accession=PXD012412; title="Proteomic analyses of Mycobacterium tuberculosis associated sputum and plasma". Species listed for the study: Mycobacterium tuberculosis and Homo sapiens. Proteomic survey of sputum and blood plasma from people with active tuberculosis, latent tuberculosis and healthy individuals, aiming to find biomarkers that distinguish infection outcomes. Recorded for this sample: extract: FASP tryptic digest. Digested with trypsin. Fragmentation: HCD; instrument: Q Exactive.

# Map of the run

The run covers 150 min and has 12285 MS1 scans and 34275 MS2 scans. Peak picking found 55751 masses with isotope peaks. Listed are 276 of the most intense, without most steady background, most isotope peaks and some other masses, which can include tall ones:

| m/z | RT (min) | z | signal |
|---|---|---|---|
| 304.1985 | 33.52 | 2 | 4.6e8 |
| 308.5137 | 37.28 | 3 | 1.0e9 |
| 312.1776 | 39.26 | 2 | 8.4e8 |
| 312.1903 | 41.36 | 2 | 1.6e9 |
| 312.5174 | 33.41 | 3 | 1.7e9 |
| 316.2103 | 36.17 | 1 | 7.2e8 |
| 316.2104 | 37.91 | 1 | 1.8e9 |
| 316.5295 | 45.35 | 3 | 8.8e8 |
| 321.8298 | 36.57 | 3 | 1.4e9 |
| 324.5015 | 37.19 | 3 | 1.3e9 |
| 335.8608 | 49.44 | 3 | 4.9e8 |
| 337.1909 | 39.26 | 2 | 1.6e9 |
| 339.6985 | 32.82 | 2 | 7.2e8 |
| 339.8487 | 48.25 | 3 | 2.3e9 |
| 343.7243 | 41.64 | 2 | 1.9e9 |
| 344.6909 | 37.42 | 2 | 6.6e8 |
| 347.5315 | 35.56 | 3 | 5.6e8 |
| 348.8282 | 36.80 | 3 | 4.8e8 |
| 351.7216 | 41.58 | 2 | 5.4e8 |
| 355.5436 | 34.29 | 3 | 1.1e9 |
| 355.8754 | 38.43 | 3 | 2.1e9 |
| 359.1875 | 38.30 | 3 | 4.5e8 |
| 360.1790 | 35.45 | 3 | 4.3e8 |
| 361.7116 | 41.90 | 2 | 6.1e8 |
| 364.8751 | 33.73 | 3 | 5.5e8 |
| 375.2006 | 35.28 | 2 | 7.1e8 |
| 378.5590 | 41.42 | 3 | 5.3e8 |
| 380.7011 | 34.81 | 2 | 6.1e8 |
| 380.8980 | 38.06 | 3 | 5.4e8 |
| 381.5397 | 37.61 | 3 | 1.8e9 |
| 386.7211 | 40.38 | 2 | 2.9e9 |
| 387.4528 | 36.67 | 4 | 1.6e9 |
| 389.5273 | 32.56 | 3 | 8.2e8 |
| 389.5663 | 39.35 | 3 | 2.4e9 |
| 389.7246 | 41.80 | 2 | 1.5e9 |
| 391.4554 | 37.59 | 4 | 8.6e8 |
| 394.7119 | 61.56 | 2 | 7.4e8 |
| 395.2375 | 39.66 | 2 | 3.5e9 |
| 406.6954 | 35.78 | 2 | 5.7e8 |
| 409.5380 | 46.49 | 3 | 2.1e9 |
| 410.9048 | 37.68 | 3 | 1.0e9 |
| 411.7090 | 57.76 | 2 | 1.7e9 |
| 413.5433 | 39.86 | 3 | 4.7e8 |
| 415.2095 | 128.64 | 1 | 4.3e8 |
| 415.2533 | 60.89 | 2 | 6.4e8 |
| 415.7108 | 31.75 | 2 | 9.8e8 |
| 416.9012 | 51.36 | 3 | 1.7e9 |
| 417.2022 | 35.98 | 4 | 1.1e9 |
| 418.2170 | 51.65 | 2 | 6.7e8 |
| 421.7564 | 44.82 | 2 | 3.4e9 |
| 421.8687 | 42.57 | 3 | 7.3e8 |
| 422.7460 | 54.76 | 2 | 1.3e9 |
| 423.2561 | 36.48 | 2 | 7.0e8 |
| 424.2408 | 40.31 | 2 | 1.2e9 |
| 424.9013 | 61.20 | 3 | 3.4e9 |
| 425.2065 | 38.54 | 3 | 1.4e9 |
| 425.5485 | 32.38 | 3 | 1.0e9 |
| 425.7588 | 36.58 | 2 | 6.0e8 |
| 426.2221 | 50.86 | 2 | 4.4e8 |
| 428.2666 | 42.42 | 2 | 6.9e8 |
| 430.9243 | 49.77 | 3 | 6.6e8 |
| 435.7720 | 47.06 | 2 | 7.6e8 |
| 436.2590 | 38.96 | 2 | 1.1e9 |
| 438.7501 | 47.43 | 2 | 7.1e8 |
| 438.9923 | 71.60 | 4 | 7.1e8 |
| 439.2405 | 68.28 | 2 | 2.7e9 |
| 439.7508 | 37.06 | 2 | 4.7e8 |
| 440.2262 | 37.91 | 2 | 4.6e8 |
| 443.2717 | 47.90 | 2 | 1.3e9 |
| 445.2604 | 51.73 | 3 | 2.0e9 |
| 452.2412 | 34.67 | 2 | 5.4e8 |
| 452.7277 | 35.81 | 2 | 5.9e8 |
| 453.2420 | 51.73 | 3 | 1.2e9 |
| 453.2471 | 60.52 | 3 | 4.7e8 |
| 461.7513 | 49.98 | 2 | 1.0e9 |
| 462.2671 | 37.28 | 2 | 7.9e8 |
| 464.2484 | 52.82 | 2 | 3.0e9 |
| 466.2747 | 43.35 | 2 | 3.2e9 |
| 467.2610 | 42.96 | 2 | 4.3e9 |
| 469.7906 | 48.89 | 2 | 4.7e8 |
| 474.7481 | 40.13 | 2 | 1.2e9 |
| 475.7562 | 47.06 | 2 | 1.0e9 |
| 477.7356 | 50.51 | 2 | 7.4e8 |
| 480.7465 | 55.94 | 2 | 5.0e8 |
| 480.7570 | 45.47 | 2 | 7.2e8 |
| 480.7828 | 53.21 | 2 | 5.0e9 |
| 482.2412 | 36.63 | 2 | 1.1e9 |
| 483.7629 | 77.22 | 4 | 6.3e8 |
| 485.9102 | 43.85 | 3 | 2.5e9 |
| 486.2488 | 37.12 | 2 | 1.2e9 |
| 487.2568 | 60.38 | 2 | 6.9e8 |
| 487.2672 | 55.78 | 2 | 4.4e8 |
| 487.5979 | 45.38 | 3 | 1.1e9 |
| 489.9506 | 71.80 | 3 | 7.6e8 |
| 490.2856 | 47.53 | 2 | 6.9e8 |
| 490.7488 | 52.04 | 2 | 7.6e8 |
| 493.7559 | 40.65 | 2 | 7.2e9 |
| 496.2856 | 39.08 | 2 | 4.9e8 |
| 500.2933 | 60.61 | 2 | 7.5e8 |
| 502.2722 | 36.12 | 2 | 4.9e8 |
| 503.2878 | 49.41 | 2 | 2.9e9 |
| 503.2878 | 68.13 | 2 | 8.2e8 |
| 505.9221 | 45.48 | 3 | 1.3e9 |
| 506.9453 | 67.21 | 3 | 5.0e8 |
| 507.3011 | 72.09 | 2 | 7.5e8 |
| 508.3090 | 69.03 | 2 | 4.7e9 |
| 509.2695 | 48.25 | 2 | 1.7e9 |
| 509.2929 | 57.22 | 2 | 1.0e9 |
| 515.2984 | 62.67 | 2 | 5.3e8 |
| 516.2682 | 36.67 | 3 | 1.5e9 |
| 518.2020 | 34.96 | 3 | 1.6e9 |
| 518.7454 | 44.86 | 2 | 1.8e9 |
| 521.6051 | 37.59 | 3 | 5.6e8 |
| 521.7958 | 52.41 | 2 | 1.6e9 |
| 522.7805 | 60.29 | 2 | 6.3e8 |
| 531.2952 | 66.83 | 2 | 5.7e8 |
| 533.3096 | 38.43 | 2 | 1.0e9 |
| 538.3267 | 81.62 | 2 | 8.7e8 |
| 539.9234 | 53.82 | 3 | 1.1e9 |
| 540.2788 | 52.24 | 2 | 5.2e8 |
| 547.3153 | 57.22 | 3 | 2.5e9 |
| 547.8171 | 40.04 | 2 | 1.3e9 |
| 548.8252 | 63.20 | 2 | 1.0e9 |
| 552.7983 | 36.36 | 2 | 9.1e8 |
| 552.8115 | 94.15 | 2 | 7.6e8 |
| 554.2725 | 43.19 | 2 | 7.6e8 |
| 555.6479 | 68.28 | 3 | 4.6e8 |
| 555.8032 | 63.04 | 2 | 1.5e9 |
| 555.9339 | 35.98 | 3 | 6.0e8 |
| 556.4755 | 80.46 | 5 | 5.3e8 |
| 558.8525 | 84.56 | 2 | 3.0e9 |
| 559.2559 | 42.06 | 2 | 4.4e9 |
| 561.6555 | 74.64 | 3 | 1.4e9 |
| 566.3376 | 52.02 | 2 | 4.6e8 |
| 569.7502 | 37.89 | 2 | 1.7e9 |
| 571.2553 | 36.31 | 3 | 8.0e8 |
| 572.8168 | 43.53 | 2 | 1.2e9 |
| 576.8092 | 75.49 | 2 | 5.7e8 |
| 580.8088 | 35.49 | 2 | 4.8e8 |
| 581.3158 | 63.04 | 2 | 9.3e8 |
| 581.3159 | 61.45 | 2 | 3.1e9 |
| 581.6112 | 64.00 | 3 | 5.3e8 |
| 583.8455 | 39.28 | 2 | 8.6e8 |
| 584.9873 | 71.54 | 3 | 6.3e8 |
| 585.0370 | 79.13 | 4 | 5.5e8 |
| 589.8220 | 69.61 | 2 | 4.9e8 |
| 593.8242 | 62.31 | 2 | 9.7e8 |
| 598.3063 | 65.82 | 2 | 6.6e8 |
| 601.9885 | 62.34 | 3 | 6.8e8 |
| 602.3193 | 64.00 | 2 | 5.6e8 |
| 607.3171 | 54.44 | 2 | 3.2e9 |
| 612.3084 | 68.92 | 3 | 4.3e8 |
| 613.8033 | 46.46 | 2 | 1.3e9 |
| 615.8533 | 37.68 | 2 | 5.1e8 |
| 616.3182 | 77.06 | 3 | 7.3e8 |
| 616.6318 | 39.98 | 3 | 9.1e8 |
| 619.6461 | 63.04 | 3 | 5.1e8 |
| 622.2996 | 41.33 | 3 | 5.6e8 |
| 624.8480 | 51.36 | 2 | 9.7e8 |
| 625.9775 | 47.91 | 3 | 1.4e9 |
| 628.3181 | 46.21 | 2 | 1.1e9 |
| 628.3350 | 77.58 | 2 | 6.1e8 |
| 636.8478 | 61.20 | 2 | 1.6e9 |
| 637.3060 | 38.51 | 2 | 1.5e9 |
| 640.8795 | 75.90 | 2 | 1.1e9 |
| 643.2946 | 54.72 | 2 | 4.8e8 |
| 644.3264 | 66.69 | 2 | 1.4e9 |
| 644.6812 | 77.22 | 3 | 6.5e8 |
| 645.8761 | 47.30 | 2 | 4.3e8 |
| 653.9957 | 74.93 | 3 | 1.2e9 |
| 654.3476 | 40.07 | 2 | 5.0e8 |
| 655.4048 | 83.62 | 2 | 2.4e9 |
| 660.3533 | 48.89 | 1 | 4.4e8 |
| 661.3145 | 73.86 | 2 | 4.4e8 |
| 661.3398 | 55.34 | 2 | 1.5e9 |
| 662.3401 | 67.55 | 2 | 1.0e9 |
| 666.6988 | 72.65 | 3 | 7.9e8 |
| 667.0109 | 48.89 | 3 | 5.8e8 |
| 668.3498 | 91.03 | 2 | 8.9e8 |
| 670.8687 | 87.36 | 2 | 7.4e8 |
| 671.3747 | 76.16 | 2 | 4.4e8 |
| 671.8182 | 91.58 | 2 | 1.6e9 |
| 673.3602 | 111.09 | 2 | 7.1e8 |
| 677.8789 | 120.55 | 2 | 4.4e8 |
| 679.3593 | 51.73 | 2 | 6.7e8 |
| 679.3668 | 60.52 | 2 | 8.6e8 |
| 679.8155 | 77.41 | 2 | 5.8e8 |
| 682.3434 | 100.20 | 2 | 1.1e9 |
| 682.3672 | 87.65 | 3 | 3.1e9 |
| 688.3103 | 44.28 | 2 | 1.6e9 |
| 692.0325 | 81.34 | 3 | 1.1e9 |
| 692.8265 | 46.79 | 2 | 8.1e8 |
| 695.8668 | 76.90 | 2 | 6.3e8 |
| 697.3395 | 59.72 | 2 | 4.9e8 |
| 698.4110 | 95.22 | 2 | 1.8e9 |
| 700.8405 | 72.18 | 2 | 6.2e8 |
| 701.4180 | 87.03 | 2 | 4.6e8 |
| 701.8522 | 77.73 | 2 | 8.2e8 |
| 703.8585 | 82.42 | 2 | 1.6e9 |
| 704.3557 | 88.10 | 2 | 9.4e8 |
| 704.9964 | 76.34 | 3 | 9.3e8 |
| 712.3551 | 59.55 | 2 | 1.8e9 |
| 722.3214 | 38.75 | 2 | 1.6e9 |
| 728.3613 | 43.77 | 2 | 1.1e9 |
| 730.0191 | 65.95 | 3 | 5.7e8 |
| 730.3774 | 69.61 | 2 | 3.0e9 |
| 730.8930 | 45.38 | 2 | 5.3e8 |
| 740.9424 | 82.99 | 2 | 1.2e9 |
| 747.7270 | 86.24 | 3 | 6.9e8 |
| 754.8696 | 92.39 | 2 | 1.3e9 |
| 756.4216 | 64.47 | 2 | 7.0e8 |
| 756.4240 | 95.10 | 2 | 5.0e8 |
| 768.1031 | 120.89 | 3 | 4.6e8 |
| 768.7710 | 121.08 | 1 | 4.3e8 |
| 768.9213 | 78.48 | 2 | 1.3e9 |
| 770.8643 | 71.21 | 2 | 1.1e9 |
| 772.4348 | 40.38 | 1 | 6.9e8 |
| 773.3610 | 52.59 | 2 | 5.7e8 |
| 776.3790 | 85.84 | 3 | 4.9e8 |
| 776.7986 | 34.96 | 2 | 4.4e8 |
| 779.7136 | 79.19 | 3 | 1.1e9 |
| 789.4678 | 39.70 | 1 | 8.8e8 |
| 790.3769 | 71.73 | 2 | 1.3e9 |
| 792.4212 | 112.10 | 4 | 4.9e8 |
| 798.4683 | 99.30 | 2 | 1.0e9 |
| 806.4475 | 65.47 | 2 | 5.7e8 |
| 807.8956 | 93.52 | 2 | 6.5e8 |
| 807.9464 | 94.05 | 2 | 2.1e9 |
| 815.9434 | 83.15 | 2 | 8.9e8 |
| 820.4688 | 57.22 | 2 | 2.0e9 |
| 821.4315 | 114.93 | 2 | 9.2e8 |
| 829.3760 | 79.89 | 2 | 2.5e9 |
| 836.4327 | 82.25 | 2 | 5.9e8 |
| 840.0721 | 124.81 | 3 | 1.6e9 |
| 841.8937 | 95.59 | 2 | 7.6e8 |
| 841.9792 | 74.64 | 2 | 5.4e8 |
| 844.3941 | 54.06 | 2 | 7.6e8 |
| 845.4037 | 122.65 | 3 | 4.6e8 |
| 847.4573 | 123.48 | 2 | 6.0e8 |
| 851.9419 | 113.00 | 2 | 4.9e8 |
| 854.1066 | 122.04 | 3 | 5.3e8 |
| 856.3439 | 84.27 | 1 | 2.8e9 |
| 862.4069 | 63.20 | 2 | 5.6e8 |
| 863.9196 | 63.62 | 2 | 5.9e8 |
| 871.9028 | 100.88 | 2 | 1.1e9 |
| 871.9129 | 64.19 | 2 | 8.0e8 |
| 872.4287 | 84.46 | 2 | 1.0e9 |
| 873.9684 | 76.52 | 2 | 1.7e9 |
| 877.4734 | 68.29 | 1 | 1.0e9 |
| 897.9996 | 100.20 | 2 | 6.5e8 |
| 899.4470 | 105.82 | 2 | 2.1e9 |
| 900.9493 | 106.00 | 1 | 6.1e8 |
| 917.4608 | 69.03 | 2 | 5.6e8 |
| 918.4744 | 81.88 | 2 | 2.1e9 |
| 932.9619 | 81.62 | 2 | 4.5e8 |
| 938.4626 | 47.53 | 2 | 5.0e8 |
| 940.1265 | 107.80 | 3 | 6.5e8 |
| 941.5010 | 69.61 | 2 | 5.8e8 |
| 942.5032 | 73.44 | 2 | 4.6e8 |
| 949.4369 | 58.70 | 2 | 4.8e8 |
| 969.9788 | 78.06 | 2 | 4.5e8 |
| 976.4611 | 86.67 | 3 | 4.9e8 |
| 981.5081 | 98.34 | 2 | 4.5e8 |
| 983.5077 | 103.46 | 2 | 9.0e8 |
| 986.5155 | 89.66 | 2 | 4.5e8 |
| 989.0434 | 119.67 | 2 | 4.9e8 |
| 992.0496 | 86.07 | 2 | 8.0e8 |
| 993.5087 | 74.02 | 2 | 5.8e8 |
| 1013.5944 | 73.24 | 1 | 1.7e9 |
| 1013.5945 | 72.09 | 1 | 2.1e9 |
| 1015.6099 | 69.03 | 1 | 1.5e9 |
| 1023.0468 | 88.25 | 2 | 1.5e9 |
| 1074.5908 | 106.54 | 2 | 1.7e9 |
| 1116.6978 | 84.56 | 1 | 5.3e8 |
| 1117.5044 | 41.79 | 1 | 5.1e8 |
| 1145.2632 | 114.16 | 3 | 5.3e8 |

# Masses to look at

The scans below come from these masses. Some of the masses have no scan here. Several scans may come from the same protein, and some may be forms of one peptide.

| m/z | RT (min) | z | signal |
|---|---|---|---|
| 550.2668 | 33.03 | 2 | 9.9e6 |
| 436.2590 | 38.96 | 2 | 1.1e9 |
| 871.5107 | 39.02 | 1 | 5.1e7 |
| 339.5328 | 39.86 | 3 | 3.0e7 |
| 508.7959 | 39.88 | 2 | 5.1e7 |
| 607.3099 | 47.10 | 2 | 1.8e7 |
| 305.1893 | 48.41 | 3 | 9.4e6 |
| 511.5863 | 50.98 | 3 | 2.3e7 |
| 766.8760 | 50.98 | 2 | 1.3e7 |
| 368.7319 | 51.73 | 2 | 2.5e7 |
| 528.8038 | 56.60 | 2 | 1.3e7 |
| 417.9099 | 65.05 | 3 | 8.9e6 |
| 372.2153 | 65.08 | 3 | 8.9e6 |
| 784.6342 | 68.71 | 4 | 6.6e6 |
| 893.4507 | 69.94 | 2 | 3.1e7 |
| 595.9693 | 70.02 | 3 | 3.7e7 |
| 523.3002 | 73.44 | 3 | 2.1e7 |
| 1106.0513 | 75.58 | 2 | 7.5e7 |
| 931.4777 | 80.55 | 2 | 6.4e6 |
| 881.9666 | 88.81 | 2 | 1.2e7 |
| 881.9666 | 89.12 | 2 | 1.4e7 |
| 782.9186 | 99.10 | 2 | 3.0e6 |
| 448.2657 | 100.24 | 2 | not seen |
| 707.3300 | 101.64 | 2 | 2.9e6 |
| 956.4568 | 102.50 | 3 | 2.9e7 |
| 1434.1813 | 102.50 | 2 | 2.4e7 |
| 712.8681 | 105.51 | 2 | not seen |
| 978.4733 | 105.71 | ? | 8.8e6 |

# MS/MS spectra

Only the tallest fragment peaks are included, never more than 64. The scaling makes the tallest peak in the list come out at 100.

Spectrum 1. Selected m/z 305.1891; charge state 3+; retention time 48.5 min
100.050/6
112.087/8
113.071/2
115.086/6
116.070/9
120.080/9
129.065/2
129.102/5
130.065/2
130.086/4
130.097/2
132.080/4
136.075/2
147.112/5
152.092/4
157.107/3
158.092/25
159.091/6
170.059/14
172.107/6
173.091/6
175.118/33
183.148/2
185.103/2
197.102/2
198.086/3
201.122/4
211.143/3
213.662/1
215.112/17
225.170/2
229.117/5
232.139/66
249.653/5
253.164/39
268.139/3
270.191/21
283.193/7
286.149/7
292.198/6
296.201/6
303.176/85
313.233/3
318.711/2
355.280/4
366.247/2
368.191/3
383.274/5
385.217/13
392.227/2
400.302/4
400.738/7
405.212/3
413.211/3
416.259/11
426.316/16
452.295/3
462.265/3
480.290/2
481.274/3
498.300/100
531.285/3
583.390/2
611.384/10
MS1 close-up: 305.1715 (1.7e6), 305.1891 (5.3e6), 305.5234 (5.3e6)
Best candidate: LRVELQR, 99%
Source protein: Leucine zipper putative tumor suppressor 2 (LZTS2, Q9BRK4) (or a close relative)
Fragment annotation: 175.118 [y1] | 303.176 [y2] | 152.092 [y2^2] | 416.259 [y3] | 400.738 [y6^2] | 270.191 [b2] | 498.300 [b4] | 249.653 [b4^2] | 611.384 [b5] | 157.107 [y1-18] | 158.092 [y1-17] | 286.149 [y2-17] | 392.227 [y6-17^2] | 253.164 [b2-17] | 480.290 [b4-18] | 481.274 [b4-17] | 583.390 [a5] | 201.122 [int. VE-28] | 229.117 [int. VE] | 385.217 [int. RVE] | 112.087 [Imm-R-17]

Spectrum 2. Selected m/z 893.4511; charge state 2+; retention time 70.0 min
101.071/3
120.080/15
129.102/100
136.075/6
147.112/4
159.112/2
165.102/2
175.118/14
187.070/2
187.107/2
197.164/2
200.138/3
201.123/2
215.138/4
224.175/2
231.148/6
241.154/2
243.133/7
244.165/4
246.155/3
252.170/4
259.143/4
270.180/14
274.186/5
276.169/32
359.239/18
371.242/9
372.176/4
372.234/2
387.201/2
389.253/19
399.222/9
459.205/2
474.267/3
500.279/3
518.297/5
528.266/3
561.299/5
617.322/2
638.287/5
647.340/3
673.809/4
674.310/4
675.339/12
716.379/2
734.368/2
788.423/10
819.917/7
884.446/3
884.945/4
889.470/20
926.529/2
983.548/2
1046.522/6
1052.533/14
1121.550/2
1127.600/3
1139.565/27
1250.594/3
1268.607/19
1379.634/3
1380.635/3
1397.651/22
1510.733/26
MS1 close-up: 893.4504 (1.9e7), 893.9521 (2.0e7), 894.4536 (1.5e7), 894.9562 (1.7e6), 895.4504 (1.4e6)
Best candidate: FKLEESYTLNSDLAR, 99%
Source protein: Leukocyte elastase inhibitor (SERPINB1, P30740)
Fragment annotation: 175.118 [y1] | 246.155 [y2] | 359.239 [y3] | 474.267 [y4] | 561.299 [y5] | 675.339 [y6] | 788.423 [y7] | 889.470 [y8] | 1052.533 [y9] | 1139.565 [y10] | 1268.607 [y11] | 1397.651 [y12] | 1510.733 [y13] | 819.917 [y14^2] | 276.169 [b2] | 389.253 [b3] | 518.297 [b4] | 647.340 [b5] | 734.368 [b6] | 1121.550 [y10-18] | 1250.594 [y11-18] | 1379.634 [y12-18] | 259.143 [b2-17] | 371.242 [b3-18] | 500.279 [b4-18] | 884.446 [p-18^2] | 884.945 [p-17^2] | 215.138 [int. TL] | 243.133 [int. LE] | 372.176 [int. LEE] | 459.205 [int. LEES] | 120.080 [Imm-F] | 136.075 [Imm-Y] | 1380.635 [y12-18 isotope]

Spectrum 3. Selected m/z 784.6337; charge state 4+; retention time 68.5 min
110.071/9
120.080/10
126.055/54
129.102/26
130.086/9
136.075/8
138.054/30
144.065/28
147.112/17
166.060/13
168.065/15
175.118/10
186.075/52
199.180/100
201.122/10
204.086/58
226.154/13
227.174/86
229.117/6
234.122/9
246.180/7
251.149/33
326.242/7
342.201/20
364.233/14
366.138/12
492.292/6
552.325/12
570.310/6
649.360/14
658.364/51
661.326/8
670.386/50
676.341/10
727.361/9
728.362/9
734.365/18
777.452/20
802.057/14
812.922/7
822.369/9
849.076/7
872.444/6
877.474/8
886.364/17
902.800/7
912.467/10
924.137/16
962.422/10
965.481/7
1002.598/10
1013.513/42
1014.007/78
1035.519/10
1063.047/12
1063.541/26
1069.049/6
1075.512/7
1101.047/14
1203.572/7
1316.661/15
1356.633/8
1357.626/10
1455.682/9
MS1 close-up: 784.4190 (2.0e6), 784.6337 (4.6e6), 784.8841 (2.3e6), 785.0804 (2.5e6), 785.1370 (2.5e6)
Best candidate: none found

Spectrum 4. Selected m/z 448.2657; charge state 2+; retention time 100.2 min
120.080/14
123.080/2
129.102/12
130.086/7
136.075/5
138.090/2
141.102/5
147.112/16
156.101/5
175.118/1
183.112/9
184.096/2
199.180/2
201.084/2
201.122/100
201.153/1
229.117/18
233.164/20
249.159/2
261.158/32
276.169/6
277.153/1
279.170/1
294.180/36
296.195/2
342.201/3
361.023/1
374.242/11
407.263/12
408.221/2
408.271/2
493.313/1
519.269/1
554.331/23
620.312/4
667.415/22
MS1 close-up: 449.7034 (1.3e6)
Best candidate: DLIFLFK, 99%
Source protein: Neutrophil collagenase (MMP8, P22894)
Fragment annotation: 147.112 [y1] | 294.180 [y2] | 407.263 [y3] | 554.331 [y4] | 667.415 [y5] | 229.117 [b2] | 342.201 [b3] | 129.102 [y1-18] | 130.086 [y1-17] | 276.169 [y2-18] | 277.153 [y2-17] | 201.122 [a2] | 233.164 [int. IF-28] | 261.158 [int. IF] | 374.242 [int. LIF] | 120.080 [Imm-F]

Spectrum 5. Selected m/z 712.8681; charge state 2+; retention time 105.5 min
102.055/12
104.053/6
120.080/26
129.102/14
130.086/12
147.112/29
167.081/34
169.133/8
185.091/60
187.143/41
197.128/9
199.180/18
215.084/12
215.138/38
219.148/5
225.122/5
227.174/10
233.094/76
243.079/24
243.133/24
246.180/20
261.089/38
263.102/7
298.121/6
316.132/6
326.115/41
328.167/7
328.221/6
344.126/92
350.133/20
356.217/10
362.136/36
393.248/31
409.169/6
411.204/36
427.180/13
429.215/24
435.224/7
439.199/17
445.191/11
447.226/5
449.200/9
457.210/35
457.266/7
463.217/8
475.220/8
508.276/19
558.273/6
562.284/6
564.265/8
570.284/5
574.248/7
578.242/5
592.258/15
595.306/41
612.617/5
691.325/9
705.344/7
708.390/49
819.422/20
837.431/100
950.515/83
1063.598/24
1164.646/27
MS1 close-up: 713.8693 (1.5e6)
Best candidate: EMTLLELSDFVK, 99%
Source protein: Large ribosomal subunit protein bL12 (rplL, P9WHE3, Mycobacterium tuberculosis)
Fragment annotation: 147.112 [y1] | 246.180 [y2] | 393.248 [y3] | 508.276 [y4] | 595.306 [y5] | 708.390 [y6] | 837.431 [y7] | 950.515 [y8] | 1063.598 [y9] | 1164.646 [y10] | 261.089 [b2] | 362.136 [b3] | 475.220 [b4] | 129.102 [y1-18] | 130.086 [y1-17] | 819.422 [y7-18] | 243.079 [b2-18] | 344.126 [b3-18] | 457.210 [b4-18] | 102.055 [a1] | 233.094 [a2] | 447.226 [a4] | 187.143 [int. TL-28] | 197.128 [int. TL-18] | 199.180 [int. LL-28] | 215.138 [int. TL] | 225.122 [int. LE-18] | 227.174 [int. LL] | 243.133 [int. LE] | 263.102 [int. DF] | 328.221 [int. TLL] | 350.133 [int. SDF] | 356.217 [int. LLE] | 445.191 [int. ELSD] | 449.200 [int. SDFV] | 457.266 [int. TLLE] | 463.217 [int. LSDF] | 104.053 [Imm-M] | 120.080 [Imm-F]

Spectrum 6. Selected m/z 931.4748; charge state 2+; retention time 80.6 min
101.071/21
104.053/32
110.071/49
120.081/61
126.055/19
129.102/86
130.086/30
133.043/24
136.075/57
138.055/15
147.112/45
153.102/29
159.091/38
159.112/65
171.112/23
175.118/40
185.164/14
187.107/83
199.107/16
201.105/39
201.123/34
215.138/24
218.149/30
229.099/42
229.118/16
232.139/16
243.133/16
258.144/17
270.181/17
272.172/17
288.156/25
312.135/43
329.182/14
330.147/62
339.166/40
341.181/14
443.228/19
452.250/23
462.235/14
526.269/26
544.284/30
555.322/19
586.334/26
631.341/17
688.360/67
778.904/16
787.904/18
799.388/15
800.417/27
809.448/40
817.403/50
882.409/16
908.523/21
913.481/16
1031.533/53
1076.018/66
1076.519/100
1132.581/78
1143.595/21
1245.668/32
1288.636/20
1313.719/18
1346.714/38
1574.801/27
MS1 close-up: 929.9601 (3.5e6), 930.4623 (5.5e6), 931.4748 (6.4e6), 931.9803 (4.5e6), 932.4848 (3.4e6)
Best candidate: SVTPMTLTTLEGGNLEAK, 99%
Source protein: Lipocalin-1 (LCN1, P31025)
Fragment annotation: 147.112 [y1] | 218.149 [y2] | 631.341 [y6] | 688.360 [y7] | 817.403 [y8] | 1031.533 [y10] | 1132.581 [y11] | 1245.668 [y12] | 1346.714 [y13] | 1574.801 [y15] | 787.904 [y15^2] | 187.107 [b2] | 288.156 [b3] | 1288.636 [b13] | 129.102 [y1-18] | 130.086 [y1-17] | 201.123 [y2-17] | 329.182 [y3-18] | 799.388 [y8-18] | 778.904 [y15-18^2] | 159.112 [a2] | 312.135 [int. TPM-18] | 330.147 [int. TPM] | 443.228 [int. PMTL] | 104.053 [Imm-M]

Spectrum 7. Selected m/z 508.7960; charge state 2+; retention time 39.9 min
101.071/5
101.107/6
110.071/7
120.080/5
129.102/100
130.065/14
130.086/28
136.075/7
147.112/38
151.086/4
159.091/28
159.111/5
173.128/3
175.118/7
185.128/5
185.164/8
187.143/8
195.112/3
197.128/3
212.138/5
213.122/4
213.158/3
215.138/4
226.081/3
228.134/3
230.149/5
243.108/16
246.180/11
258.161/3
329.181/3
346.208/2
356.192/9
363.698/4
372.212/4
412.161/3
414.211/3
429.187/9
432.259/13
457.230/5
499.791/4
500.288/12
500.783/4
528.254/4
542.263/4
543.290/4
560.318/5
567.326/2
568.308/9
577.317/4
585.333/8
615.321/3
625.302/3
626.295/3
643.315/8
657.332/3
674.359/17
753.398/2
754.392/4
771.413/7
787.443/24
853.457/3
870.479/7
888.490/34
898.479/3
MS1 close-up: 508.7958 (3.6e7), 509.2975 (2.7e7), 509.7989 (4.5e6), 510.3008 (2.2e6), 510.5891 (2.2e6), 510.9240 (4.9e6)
Best candidate: KTINQWVK, 99%
Source protein: Leukocyte elastase inhibitor (SERPINB1, P30740)
Fragment annotation: 147.112 [y1] | 246.180 [y2] | 432.259 [y3] | 560.318 [y4] | 674.359 [y5] | 787.443 [y6] | 888.490 [y7] | 230.149 [b2] | 585.333 [b5] | 771.413 [b6] | 870.479 [b7] | 129.102 [y1-18] | 130.086 [y1-17] | 543.290 [y4-17] | 657.332 [y5-17] | 212.138 [b2-18] | 213.122 [b2-17] | 567.326 [b5-18] | 568.308 [b5-17] | 753.398 [b6-18] | 754.392 [b6-17] | 853.457 [b7-17] | 101.107 [a1] | 499.791 [p-18^2] | 500.288 [p-17^2] | 187.143 [int. TI-28] | 197.128 [int. TI-18] | 215.138 [int. TI] | 228.134 [int. IN] | 243.108 [int. NQ] | 329.181 [int. TIN] | 356.192 [int. INQ] | 414.211 [int. QWV] | 429.187 [int. NQW] | 528.254 [int. NQWV] | 101.071 [Imm-Q] | 159.091 [Imm-W]

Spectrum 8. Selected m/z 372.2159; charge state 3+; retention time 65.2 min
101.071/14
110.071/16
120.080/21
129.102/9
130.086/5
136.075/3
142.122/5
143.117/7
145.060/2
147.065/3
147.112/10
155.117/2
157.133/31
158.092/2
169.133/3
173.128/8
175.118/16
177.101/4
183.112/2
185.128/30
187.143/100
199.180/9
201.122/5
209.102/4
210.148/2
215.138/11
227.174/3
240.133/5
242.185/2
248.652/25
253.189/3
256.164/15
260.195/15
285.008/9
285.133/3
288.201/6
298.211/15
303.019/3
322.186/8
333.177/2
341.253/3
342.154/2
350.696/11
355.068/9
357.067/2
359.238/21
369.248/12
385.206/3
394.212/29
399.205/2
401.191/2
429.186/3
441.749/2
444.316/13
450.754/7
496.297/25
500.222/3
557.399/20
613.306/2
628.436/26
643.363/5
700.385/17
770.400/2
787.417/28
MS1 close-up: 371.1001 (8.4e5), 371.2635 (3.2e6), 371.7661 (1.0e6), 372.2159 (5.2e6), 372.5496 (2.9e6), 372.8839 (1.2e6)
Best candidate: TLLSGFHALR, 99%
Source protein: Complement C4-B (C4B, P0C0L5) (or a close relative)
Fragment annotation: 175.118 [y1] | 288.201 [y2] | 359.238 [y3] | 496.297 [y4] | 248.652 [y4^2] | 643.363 [y5] | 322.186 [y5^2] | 700.385 [y6] | 350.696 [y6^2] | 787.417 [y7] | 394.212 [y7^2] | 450.754 [y8^2] | 215.138 [b2] | 158.092 [y1-17] | 385.206 [y7-18^2] | 441.749 [y8-18^2] | 187.143 [a2] | 145.060 [int. SG] | 157.133 [int. AL-28] | 173.128 [int. LS-28] | 183.112 [int. LS-18] | 185.128 [int. AL] | 199.180 [int. LL-28] | 201.122 [int. LS] | 209.102 [int. HA] | 227.174 [int. LL] | 285.133 [int. FH] | 342.154 [int. GFH] | 429.186 [int. SGFH] | 110.071 [Imm-H] | 120.080 [Imm-F]

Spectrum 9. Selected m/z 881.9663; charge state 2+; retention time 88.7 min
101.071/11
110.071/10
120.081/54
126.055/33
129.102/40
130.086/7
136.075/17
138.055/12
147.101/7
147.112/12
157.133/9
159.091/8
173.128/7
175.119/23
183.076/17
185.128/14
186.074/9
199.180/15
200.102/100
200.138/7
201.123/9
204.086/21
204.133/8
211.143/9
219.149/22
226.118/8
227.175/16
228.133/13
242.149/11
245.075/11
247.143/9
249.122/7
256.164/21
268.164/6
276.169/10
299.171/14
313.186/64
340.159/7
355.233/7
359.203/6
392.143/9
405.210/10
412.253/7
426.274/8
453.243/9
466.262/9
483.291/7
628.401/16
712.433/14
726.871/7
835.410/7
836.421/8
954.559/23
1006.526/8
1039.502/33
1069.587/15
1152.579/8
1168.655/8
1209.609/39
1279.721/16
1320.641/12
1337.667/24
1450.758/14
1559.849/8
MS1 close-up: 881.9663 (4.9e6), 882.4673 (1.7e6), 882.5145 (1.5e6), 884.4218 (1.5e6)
Best candidate: AQLLQGLGFN(+203.08)LTER, 85%
Source protein: Corticosteroid-binding globulin (SERPINA6, P08185)
Fragment annotation: 175.119 [y1] | 405.210 [y3] | 835.410 [y5] | 1039.502 [y7] | 1152.579 [y8] | 1209.609 [y9] | 1337.667 [y10] | 1450.758 [y11] | 200.102 [b2] | 313.186 [b3] | 426.274 [b4] | 1320.641 [y10-17] | 183.076 [b2-17] | 199.180 [int. LL-28] | 227.175 [int. LL] | 228.133 [int. GLG] | 242.149 [int. QL] | 299.171 [int. LQG] | 355.233 [int. QLL] | 412.253 [int. LLQG] | 483.291 [int. QLLQ] | 101.071 [Imm-Q] | 120.081 [Imm-F]

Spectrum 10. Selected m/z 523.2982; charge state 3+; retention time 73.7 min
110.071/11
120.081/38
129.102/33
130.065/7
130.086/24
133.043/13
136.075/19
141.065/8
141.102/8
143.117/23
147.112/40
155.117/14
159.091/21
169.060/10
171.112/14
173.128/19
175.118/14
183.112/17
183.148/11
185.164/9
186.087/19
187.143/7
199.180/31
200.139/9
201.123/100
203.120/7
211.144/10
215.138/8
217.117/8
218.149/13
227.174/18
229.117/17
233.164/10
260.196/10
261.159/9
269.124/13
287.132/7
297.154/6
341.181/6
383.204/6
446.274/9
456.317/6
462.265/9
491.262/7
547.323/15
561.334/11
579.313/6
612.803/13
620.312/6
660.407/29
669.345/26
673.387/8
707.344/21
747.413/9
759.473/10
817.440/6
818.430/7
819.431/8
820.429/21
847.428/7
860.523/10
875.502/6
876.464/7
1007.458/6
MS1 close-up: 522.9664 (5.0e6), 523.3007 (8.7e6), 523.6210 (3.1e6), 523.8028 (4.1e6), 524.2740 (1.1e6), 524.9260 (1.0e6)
Best candidate: LGLK(+57.02)EFYILWTK, 15% or LGLKE(+57.02)FYILWTK, 10% or (+57.02)-LGLKEFYILWTK, 5%
Source protein: Calpain-2 catalytic subunit (CAPN2, P17655), if the peptide is right
Fragment annotation for the first candidate: 147.112 [y1] | 547.323 [y4] | 660.407 [y5] | 171.112 [b2] | 129.102 [y1-18] | 130.086 [y1-17] | 143.117 [a2] | 120.081 [Imm-F] | 136.075 [Imm-Y] | 159.091 [Imm-W]

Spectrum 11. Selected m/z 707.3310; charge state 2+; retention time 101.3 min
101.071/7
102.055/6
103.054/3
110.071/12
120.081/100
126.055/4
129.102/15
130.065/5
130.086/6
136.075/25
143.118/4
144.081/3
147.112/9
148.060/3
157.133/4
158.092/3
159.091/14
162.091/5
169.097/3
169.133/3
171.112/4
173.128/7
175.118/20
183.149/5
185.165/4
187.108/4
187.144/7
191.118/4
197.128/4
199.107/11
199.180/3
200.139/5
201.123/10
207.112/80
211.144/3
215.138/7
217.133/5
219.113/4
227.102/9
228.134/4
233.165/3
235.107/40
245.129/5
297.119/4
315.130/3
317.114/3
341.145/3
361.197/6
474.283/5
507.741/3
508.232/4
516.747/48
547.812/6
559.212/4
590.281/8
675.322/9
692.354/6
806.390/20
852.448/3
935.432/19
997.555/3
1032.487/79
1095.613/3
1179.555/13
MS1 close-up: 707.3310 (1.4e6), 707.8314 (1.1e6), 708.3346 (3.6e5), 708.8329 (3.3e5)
Best candidate: SFFPENW(+31.99)LWR, 90%
Source protein: Complement C4-B (C4B, P0C0L5) (or a close relative)
Fragment annotation: 175.118 [y1] | 361.197 [y2] | 474.283 [y3] | 692.354 [y4] | 806.390 [y5] | 935.432 [y6] | 1032.487 [y7] | 516.747 [y7^2] | 1179.555 [y8] | 590.281 [y8^2] | 235.107 [b2] | 158.092 [y1-17] | 675.322 [y4-17] | 507.741 [y7-18^2] | 508.232 [y7-17^2] | 207.112 [a2] | 199.107 [int. PE-28] | 217.133 [int. FP-28] | 227.102 [int. PE] | 245.129 [int. FP] | 341.145 [int. PEN] | 559.212 [int. PENW(+31.99)] | 102.055 [Imm-E] | 120.081 [Imm-F] | 159.091 [Imm-W]

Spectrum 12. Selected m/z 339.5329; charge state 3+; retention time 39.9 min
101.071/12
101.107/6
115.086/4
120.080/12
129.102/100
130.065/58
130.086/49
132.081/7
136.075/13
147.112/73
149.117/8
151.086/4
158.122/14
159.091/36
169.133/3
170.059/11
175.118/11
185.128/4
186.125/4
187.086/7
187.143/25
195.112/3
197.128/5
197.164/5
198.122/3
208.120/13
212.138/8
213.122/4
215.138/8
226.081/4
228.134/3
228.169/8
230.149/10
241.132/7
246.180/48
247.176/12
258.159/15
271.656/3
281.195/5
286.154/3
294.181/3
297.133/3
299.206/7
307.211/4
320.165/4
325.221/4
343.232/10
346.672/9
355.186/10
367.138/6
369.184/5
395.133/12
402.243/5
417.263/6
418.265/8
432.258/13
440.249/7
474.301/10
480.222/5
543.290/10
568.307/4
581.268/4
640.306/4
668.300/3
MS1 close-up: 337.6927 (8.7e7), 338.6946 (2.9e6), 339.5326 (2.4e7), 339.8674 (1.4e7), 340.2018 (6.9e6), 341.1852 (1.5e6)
The same neutral mass as scan 7, in a different charge state and at about the same time. Shared peaks include that scan's b2, y1, y2 and y3.
Best candidate: KTINQWVK, 99%
Source protein: Leukocyte elastase inhibitor (SERPINB1, P30740)
Fragment annotation: 147.112 [y1] | 246.180 [y2] | 432.258 [y3] | 230.149 [b2] | 343.232 [b3] | 129.102 [y1-18] | 130.086 [y1-17] | 228.169 [y2-18] | 208.120 [y3-17^2] | 543.290 [y4-17] | 212.138 [b2-18] | 213.122 [b2-17] | 325.221 [b3-18] | 440.249 [b4-17] | 568.307 [b5-17] | 101.107 [a1] | 101.071 [Imm-Q] | 159.091 [Imm-W]

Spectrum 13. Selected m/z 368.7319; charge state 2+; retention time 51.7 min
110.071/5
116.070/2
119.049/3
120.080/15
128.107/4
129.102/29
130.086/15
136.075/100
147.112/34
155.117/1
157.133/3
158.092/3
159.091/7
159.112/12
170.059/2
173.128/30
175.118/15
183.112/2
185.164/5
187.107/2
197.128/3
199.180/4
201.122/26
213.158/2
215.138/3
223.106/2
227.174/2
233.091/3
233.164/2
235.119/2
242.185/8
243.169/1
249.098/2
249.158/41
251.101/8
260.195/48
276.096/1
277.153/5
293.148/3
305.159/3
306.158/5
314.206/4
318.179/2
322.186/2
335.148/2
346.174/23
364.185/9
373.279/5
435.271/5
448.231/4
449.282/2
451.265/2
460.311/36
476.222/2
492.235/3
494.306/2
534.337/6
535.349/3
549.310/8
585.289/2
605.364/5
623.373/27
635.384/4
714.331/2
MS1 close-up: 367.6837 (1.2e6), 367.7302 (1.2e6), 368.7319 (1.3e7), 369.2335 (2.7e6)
Best candidate: no reliable match

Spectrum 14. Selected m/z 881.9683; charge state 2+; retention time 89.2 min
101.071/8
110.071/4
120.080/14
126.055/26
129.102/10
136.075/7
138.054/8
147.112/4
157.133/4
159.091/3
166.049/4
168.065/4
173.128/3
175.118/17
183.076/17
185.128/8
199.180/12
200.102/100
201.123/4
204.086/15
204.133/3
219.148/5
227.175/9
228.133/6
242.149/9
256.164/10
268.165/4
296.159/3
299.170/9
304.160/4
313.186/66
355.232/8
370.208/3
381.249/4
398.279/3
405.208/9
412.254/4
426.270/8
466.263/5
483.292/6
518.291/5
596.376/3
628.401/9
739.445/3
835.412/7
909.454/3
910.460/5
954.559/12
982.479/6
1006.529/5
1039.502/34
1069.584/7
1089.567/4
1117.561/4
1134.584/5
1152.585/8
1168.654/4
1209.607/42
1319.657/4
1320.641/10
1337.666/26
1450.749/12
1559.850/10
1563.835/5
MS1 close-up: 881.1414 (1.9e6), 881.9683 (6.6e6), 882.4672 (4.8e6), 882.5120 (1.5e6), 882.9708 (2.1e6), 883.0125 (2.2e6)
Same precursor as scan 9 and at about the same time. Recurring here: that scan's y1, y3, y5, y7, y8, y9, y10 and y11.
Best candidate: AQLLQGLGFN(+203.08)LTER, 90%
Source protein: Corticosteroid-binding globulin (SERPINA6, P08185)
Fragment annotation: 175.118 [y1] | 304.160 [y2] | 405.208 [y3] | 518.291 [y4] | 835.412 [y5] | 982.479 [y6] | 1039.502 [y7] | 1152.585 [y8] | 1209.607 [y9] | 1337.666 [y10] | 1450.749 [y11] | 1563.835 [y12] | 200.102 [b2] | 313.186 [b3] | 426.270 [b4] | 1134.584 [y8-18] | 1319.657 [y10-18] | 1320.641 [y10-17] | 183.076 [b2-17] | 296.159 [b3-17] | 199.180 [int. LL-28] | 227.175 [int. LL] | 228.133 [int. GLG] | 242.149 [int. QL] | 299.170 [int. LQG] | 355.232 [int. QLL] | 412.254 [int. LLQG] | 483.292 [int. QLLQ] | 101.071 [Imm-Q] | 120.080 [Imm-F]

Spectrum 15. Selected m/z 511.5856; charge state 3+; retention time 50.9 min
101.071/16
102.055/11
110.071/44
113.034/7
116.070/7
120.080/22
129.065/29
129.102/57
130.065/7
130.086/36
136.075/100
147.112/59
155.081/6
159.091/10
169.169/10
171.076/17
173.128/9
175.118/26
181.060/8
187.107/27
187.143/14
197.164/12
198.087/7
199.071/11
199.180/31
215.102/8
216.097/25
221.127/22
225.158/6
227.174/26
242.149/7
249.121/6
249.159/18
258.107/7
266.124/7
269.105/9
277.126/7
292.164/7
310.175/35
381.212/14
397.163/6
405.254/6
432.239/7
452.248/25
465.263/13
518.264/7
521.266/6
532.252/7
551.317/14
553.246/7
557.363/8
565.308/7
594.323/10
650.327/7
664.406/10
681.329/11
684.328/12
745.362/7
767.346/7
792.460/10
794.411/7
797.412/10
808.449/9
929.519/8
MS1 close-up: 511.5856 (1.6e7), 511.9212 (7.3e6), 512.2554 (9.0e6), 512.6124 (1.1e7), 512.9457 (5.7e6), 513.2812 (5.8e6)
Best candidate: TNEQMHQLVAAYK, 99%
Source protein: Annexin A6 (ANXA6, P08133)
Fragment annotation: 147.112 [y1] | 310.175 [y2] | 381.212 [y3] | 452.248 [y4] | 551.317 [y5] | 664.406 [y6] | 792.460 [y7] | 929.519 [y8] | 465.263 [y8^2] | 216.097 [b2] | 129.102 [y1-18] | 130.086 [y1-17] | 292.164 [y2-18] | 650.327 [y11-18^2] | 198.087 [b2-18] | 199.071 [b2-17] | 532.252 [b9-18^2] | 242.149 [int. QL] | 258.107 [int. EQ] | 266.124 [int. HQ] | 269.105 [int. MH] | 397.163 [int. QMH] | 101.071 [Imm-Q] | 102.055 [Imm-E] | 110.071 [Imm-H] | 136.075 [Imm-Y]

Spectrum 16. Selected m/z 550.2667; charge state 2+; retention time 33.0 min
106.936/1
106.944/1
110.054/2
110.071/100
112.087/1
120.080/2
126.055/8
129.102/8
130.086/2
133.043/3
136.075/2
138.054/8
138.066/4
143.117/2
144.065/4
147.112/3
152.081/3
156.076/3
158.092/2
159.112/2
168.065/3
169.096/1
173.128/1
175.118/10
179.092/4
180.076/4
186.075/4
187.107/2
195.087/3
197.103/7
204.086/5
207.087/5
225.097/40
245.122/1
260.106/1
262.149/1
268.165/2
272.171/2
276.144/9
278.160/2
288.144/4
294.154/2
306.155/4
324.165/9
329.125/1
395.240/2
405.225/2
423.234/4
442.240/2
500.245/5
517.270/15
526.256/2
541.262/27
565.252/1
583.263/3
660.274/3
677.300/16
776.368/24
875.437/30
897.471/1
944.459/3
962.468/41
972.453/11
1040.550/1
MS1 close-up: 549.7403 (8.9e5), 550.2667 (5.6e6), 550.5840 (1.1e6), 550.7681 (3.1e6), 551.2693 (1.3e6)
Best candidate: HSVVC(+57.02)PASSR, 99%
Source protein: Lymphocyte antigen 6D (LY6D, Q14210)
Fragment annotation: 175.118 [y1] | 262.149 [y2] | 517.270 [y5] | 677.300 [y6] | 776.368 [y7] | 875.437 [y8] | 962.468 [y9] | 225.097 [b2] | 324.165 [b3] | 423.234 [b4] | 583.263 [b5] | 158.092 [y1-17] | 245.122 [y2-17] | 500.245 [y5-17] | 660.274 [y6-17] | 944.459 [y9-18] | 207.087 [b2-18] | 306.155 [b3-18] | 405.225 [b4-18] | 565.252 [b5-18] | 197.103 [a2] | 395.240 [a4] | 541.262 [p-18^2] | 159.112 [int. SV-28] | 169.096 [int. PA] | 187.107 [int. SV] | 260.106 [int. VC(+57.02)] | 329.125 [int. C(+57.02)PA] | 110.071 [Imm-H] | 112.087 [Imm-R-17] | 133.043 [Imm-C(cam)]

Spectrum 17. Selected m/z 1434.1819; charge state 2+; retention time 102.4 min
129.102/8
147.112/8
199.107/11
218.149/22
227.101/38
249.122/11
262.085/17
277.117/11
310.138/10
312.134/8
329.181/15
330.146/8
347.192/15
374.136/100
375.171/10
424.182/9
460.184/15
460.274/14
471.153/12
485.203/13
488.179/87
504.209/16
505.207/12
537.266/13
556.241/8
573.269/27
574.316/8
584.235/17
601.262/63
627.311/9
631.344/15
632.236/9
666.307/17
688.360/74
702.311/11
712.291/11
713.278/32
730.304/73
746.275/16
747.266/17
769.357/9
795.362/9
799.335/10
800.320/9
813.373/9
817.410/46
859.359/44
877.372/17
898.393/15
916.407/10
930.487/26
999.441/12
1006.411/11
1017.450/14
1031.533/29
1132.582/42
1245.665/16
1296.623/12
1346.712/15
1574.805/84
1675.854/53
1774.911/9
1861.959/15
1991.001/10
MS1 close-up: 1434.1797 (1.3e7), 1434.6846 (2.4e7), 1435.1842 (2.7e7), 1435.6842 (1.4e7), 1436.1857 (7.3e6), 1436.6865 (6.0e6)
Relative to scan 6, the neutral mass is about 1005.41 Da heavier. Recurring here: scan 6's y6, y7, y8, y10, y11, y12, y13 and y15.
Best candidate: EFPEM(+15.99)NLESVTPMTLTTLEGGNLEAK, 99%
Source protein: Lipocalin-1 (LCN1, P31025)
Fragment annotation: 147.112 [y1] | 218.149 [y2] | 347.192 [y3] | 460.274 [y4] | 574.316 [y5] | 631.344 [y6] | 688.360 [y7] | 817.410 [y8] | 930.487 [y9] | 1031.533 [y10] | 1132.582 [y11] | 1245.665 [y12] | 1346.712 [y13] | 1574.805 [y15] | 1675.854 [y16] | 1774.911 [y17] | 1861.959 [y18] | 1991.001 [y19] | 277.117 [b2] | 877.372 [b7] | 1006.411 [b8] | 129.102 [y1-18] | 329.181 [y3-18] | 485.203 [b4-18] | 632.236 [b5-18] | 746.275 [b6-18] | 747.266 [b6-17] | 813.373 [b7-64] | 859.359 [b7-18] | 249.122 [a2] | 199.107 [int. TP] | 227.101 [int. PE] | 262.085 [int. M(+15.99)N] | 312.134 [int. TPM-18] | 330.146 [int. TPM] | 374.136 [int. PEM(+15.99)] | 375.171 [int. M(+15.99)NL] | 488.179 [int. PEM(+15.99)N] | 504.209 [int. EM(+15.99)NL] | 601.262 [int. PEM(+15.99)NL] | 730.304 [int. PEM(+15.99)NLE]

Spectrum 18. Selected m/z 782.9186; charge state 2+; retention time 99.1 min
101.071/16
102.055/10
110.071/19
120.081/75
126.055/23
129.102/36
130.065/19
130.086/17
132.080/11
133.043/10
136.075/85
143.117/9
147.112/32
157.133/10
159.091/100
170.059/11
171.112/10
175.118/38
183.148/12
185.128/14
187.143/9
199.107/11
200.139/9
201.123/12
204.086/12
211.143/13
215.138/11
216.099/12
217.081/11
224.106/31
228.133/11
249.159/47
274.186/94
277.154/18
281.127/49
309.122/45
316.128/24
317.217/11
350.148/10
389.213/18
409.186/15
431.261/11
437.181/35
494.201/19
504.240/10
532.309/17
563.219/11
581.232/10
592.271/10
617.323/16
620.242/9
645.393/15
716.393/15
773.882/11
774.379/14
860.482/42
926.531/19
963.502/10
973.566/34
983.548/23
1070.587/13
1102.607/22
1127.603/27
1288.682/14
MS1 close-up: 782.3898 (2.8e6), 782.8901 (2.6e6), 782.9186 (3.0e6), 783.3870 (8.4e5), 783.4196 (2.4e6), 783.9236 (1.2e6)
Best candidate: LYWELSQLTNGIK, 99%
Source protein: Mucin-16 (MUC16, Q8WXI7)
Fragment annotation: 147.112 [y1] | 317.217 [y3] | 431.261 [y4] | 532.309 [y5] | 645.393 [y6] | 860.482 [y8] | 973.566 [y9] | 1102.607 [y10] | 1288.682 [y11] | 277.154 [b2] | 592.271 [b4] | 129.102 [y1-18] | 130.086 [y1-17] | 774.379 [b6-18] | 249.159 [a2] | 101.071 [Imm-Q] | 102.055 [Imm-E] | 136.075 [Imm-Y] | 159.091 [Imm-W]

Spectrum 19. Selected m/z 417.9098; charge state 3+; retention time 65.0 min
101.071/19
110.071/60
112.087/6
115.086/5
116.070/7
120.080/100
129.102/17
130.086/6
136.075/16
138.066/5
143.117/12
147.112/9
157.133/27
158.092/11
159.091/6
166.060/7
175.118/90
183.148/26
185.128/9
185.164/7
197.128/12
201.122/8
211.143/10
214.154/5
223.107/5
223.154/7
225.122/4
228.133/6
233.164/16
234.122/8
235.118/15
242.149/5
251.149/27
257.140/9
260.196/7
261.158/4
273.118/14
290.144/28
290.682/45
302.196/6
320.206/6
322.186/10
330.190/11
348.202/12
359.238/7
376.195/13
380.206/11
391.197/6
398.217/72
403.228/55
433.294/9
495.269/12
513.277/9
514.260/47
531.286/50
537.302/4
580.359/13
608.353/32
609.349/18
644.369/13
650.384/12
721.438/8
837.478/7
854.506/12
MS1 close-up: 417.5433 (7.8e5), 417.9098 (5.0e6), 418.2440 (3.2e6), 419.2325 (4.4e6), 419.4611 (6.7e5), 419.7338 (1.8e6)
Best candidate: FLHPIIQIDR, 99%
Source protein: Thyroxine-binding globulin (SERPINA7, P05543)
Fragment annotation: 175.118 [y1] | 290.144 [y2] | 403.228 [y3] | 531.286 [y4] | 644.369 [y5] | 854.506 [y7] | 261.158 [b2] | 398.217 [b3] | 495.269 [b4] | 608.353 [b5] | 721.438 [b6] | 158.092 [y1-17] | 273.118 [y2-17] | 513.277 [y4-18] | 514.260 [y4-17] | 257.140 [y4-18^2] | 837.478 [y7-17] | 380.206 [b3-18] | 233.164 [a2] | 580.359 [a5] | 183.148 [int. PI-28] | 211.143 [int. PI] | 214.154 [int. IQ-28] | 223.154 [int. LH-28] | 235.118 [int. HP] | 242.149 [int. IQ] | 251.149 [int. LH] | 348.202 [int. LHP] | 101.071 [Imm-Q] | 110.071 [Imm-H] | 112.087 [Imm-R-17] | 120.080 [Imm-F]

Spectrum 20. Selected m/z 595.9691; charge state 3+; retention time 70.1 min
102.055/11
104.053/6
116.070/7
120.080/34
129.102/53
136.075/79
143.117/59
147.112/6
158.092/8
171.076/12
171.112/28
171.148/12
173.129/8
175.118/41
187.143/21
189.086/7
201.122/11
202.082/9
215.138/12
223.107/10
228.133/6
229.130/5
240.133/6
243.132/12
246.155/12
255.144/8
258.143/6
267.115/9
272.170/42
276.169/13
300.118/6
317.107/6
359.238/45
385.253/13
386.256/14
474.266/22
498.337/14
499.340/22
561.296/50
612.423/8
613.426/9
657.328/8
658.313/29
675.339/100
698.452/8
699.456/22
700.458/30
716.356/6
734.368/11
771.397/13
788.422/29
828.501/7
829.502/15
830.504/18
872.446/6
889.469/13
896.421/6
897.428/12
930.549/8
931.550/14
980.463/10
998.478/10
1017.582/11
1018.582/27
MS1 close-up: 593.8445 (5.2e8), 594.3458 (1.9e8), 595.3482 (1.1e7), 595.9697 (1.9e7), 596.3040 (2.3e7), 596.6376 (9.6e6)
The same neutral mass as scan 2, in a different charge state and at about the same time. The peaks in common include scan 2's y1, y2, y3, y4, y5, y6, y7 and y8.
Best candidate: FKLEESYTLNSDLAR, 98%
Source protein: Leukocyte elastase inhibitor (SERPINB1, P30740)
Fragment annotation: 175.118 [y1] | 246.155 [y2] | 359.238 [y3] | 474.266 [y4] | 561.296 [y5] | 675.339 [y6] | 788.422 [y7] | 889.469 [y8] | 276.169 [b2] | 734.368 [b6] | 897.428 [b7] | 998.478 [b8] | 158.092 [y1-17] | 229.130 [y2-17] | 657.328 [y6-18] | 658.313 [y6-17] | 771.397 [y7-17] | 872.446 [y8-17] | 716.356 [b6-18] | 980.463 [b8-18] | 187.143 [int. TL-28] | 202.082 [int. NS] | 215.138 [int. TL] | 228.133 [int. LN] | 243.132 [int. LE] | 317.107 [int. NSD] | 102.055 [Imm-E] | 120.080 [Imm-F] | 136.075 [Imm-Y]

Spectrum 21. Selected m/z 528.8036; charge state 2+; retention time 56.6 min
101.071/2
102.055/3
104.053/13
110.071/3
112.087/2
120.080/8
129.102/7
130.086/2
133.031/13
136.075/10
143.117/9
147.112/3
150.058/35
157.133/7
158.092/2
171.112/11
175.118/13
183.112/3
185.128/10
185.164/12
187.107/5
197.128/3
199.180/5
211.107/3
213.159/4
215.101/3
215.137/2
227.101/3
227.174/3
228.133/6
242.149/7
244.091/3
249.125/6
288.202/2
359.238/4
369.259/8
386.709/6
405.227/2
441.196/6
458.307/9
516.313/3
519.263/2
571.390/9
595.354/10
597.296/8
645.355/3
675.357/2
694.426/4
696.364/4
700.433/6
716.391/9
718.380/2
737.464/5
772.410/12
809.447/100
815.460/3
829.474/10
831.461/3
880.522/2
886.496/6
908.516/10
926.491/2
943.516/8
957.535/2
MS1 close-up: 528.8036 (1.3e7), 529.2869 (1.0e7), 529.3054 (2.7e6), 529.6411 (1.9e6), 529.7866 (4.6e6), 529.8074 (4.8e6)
Best candidate: VQELAEVLR, 85%
Source protein: Polycystin-1-like protein 2 (PKD1L2, Q7Z442)
Fragment annotation: 175.118 [y1] | 288.202 [y2] | 516.313 [y4] | 700.433 [y6] | 829.474 [y7] | 957.535 [y8] | 228.133 [b2] | 158.092 [y1-17] | 369.259 [y3-18] | 211.107 [b2-17] | 101.071 [Imm-Q] | 102.055 [Imm-E] | 112.087 [Imm-R-17]

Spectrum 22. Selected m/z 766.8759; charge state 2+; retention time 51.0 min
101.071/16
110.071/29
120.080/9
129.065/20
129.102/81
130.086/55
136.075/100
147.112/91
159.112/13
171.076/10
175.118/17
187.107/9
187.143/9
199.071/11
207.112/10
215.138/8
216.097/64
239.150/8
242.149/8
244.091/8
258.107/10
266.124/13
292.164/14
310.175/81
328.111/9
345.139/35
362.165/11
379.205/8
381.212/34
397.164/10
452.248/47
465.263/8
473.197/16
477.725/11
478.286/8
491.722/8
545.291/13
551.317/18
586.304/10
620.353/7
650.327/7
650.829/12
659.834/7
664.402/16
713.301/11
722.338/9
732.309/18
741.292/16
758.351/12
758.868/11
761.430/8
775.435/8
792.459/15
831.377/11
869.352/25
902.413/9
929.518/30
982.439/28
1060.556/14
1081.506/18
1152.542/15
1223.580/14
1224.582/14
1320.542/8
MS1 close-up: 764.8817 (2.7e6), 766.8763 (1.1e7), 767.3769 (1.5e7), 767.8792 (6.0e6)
Same neutral mass as scan 15, at another charge and at about the same time. Shared peaks include that scan's y2, y3, y4, y5, y6, y7, y8 and y8^2.
Best candidate: TNEQMHQLVAAYK, 99%
Source protein: Annexin A6 (ANXA6, P08133)
Fragment annotation: 147.112 [y1] | 310.175 [y2] | 381.212 [y3] | 452.248 [y4] | 551.317 [y5] | 664.402 [y6] | 792.459 [y7] | 929.518 [y8] | 465.263 [y8^2] | 1060.556 [y9] | 216.097 [b2] | 345.139 [b3] | 473.197 [b4] | 741.292 [b6] | 869.352 [b7] | 982.439 [b8] | 491.722 [b8^2] | 1081.506 [b9] | 1152.542 [b10] | 1223.580 [b11] | 129.102 [y1-18] | 130.086 [y1-17] | 292.164 [y2-18] | 775.435 [y7-17] | 650.327 [y11-18^2] | 199.071 [b2-17] | 328.111 [b3-17] | 713.301 [a6] | 242.149 [int. QL] | 244.091 [int. NE] | 258.107 [int. EQ] | 266.124 [int. HQ] | 379.205 [int. HQL] | 397.164 [int. QMH] | 101.071 [Imm-Q] | 110.071 [Imm-H] | 136.075 [Imm-Y] | 650.829 [y11-18^2 isotope] | 1224.582 [b11 isotope]

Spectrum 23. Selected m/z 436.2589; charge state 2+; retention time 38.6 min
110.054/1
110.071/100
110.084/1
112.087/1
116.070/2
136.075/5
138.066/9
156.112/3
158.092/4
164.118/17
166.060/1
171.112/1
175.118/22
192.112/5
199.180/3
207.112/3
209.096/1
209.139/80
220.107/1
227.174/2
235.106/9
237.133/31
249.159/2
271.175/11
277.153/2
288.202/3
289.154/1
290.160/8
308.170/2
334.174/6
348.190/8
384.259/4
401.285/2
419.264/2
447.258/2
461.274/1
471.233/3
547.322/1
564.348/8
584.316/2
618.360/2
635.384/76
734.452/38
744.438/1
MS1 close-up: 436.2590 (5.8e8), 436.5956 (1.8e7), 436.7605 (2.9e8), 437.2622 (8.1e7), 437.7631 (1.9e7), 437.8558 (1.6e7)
Best candidate: HVAYIIR, 99%
Source protein: Lipocalin-1 (LCN1, P31025) (or a close relative)
Fragment annotation: 175.118 [y1] | 288.202 [y2] | 401.285 [y3] | 564.348 [y4] | 635.384 [y5] | 734.452 [y6] | 237.133 [b2] | 308.170 [b3] | 471.233 [b4] | 584.316 [b5] | 158.092 [y1-17] | 271.175 [y2-17] | 384.259 [y3-17] | 547.322 [y4-17] | 618.360 [y5-17] | 290.160 [b3-18] | 209.139 [a2] | 171.112 [int. VA] | 199.180 [int. II-28] | 207.112 [int. AY-28] | 227.174 [int. II] | 235.106 [int. AY] | 249.159 [int. YI-28] | 277.153 [int. YI] | 334.174 [int. VAY] | 348.190 [int. AYI] | 447.258 [int. VAYI] | 461.274 [int. AYII] | 110.071 [Imm-H] | 112.087 [Imm-R-17] | 136.075 [Imm-Y]

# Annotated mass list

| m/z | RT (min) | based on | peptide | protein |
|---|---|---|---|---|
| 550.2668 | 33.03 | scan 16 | HSVVC(+57.02)PASSR | LY6D |
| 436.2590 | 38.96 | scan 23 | HVAYIIR | LCN1 (or a close relative) |
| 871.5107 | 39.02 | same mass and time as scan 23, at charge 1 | HVAYIIR | LCN1 (or a close relative) |
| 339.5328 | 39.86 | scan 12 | KTINQWVK | SERPINB1 |
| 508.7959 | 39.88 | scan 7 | KTINQWVK | SERPINB1 |
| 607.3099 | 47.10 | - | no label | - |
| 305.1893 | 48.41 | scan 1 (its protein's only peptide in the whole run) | LRVELQR | LZTS2 (or a close relative) (rests on one peptide) |
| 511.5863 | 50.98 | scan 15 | TNEQMHQLVAAYK | ANXA6 |
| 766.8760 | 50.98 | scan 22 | TNEQMHQLVAAYK | ANXA6 |
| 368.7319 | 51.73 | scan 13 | no label | - |
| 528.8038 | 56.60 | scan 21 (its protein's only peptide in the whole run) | VQELAEVLR | PKD1L2 (rests on one peptide) |
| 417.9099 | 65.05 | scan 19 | FLHPIIQIDR | SERPINA7 |
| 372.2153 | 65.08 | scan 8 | TLLSGFHALR | C4B (or a close relative) |
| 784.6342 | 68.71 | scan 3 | no label | - |
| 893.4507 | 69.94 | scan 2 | FKLEESYTLNSDLAR | SERPINB1 |
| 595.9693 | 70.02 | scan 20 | FKLEESYTLNSDLAR | SERPINB1 |
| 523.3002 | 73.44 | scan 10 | LGLK(+57.02)EFYILWTK (only a guess) | CAPN2, if the peptide is right |
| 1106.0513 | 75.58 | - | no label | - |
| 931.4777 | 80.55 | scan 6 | SVTPMTLTTLEGGNLEAK | LCN1 |
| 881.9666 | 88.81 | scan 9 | AQLLQGLGFN(+203.08)LTER | SERPINA6 |
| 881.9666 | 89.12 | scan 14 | AQLLQGLGFN(+203.08)LTER | SERPINA6 |
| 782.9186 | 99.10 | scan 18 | LYWELSQLTNGIK | MUC16 |
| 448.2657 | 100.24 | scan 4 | DLIFLFK | MMP8 |
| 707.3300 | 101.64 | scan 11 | SFFPENW(+31.99)LWR | C4B (or a close relative) |
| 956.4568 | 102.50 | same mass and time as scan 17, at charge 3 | EFPEM(+15.99)NLESVTPMTLTTLEGGNLEAK | LCN1 |
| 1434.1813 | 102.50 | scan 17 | EFPEM(+15.99)NLESVTPMTLTTLEGGNLEAK | LCN1 |
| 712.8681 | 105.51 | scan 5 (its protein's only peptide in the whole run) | EMTLLELSDFVK | rplL (rests on one peptide) |
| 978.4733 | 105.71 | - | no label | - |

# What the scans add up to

- Scans 2, 7, 12 and 20: 2 peptides of Leukocyte elastase inhibitor (SERPINB1, P30740). These scans cover residues 130-137 and 276-290 of its 379 residues.
- Scans 6, 17 and 23: 3 peptides of Lipocalin-1 (LCN1, P31025). These scans cover residues 45-70 and 102-108 of its 176 residues. 1 of the peptides could also come from a close relative.
- Scans 8 and 11: 2 peptides of Complement C4-B (C4B, P0C0L5). These scans cover residues 776-785 and 1489-1498 of its 1744 residues. Each could also come from a close relative.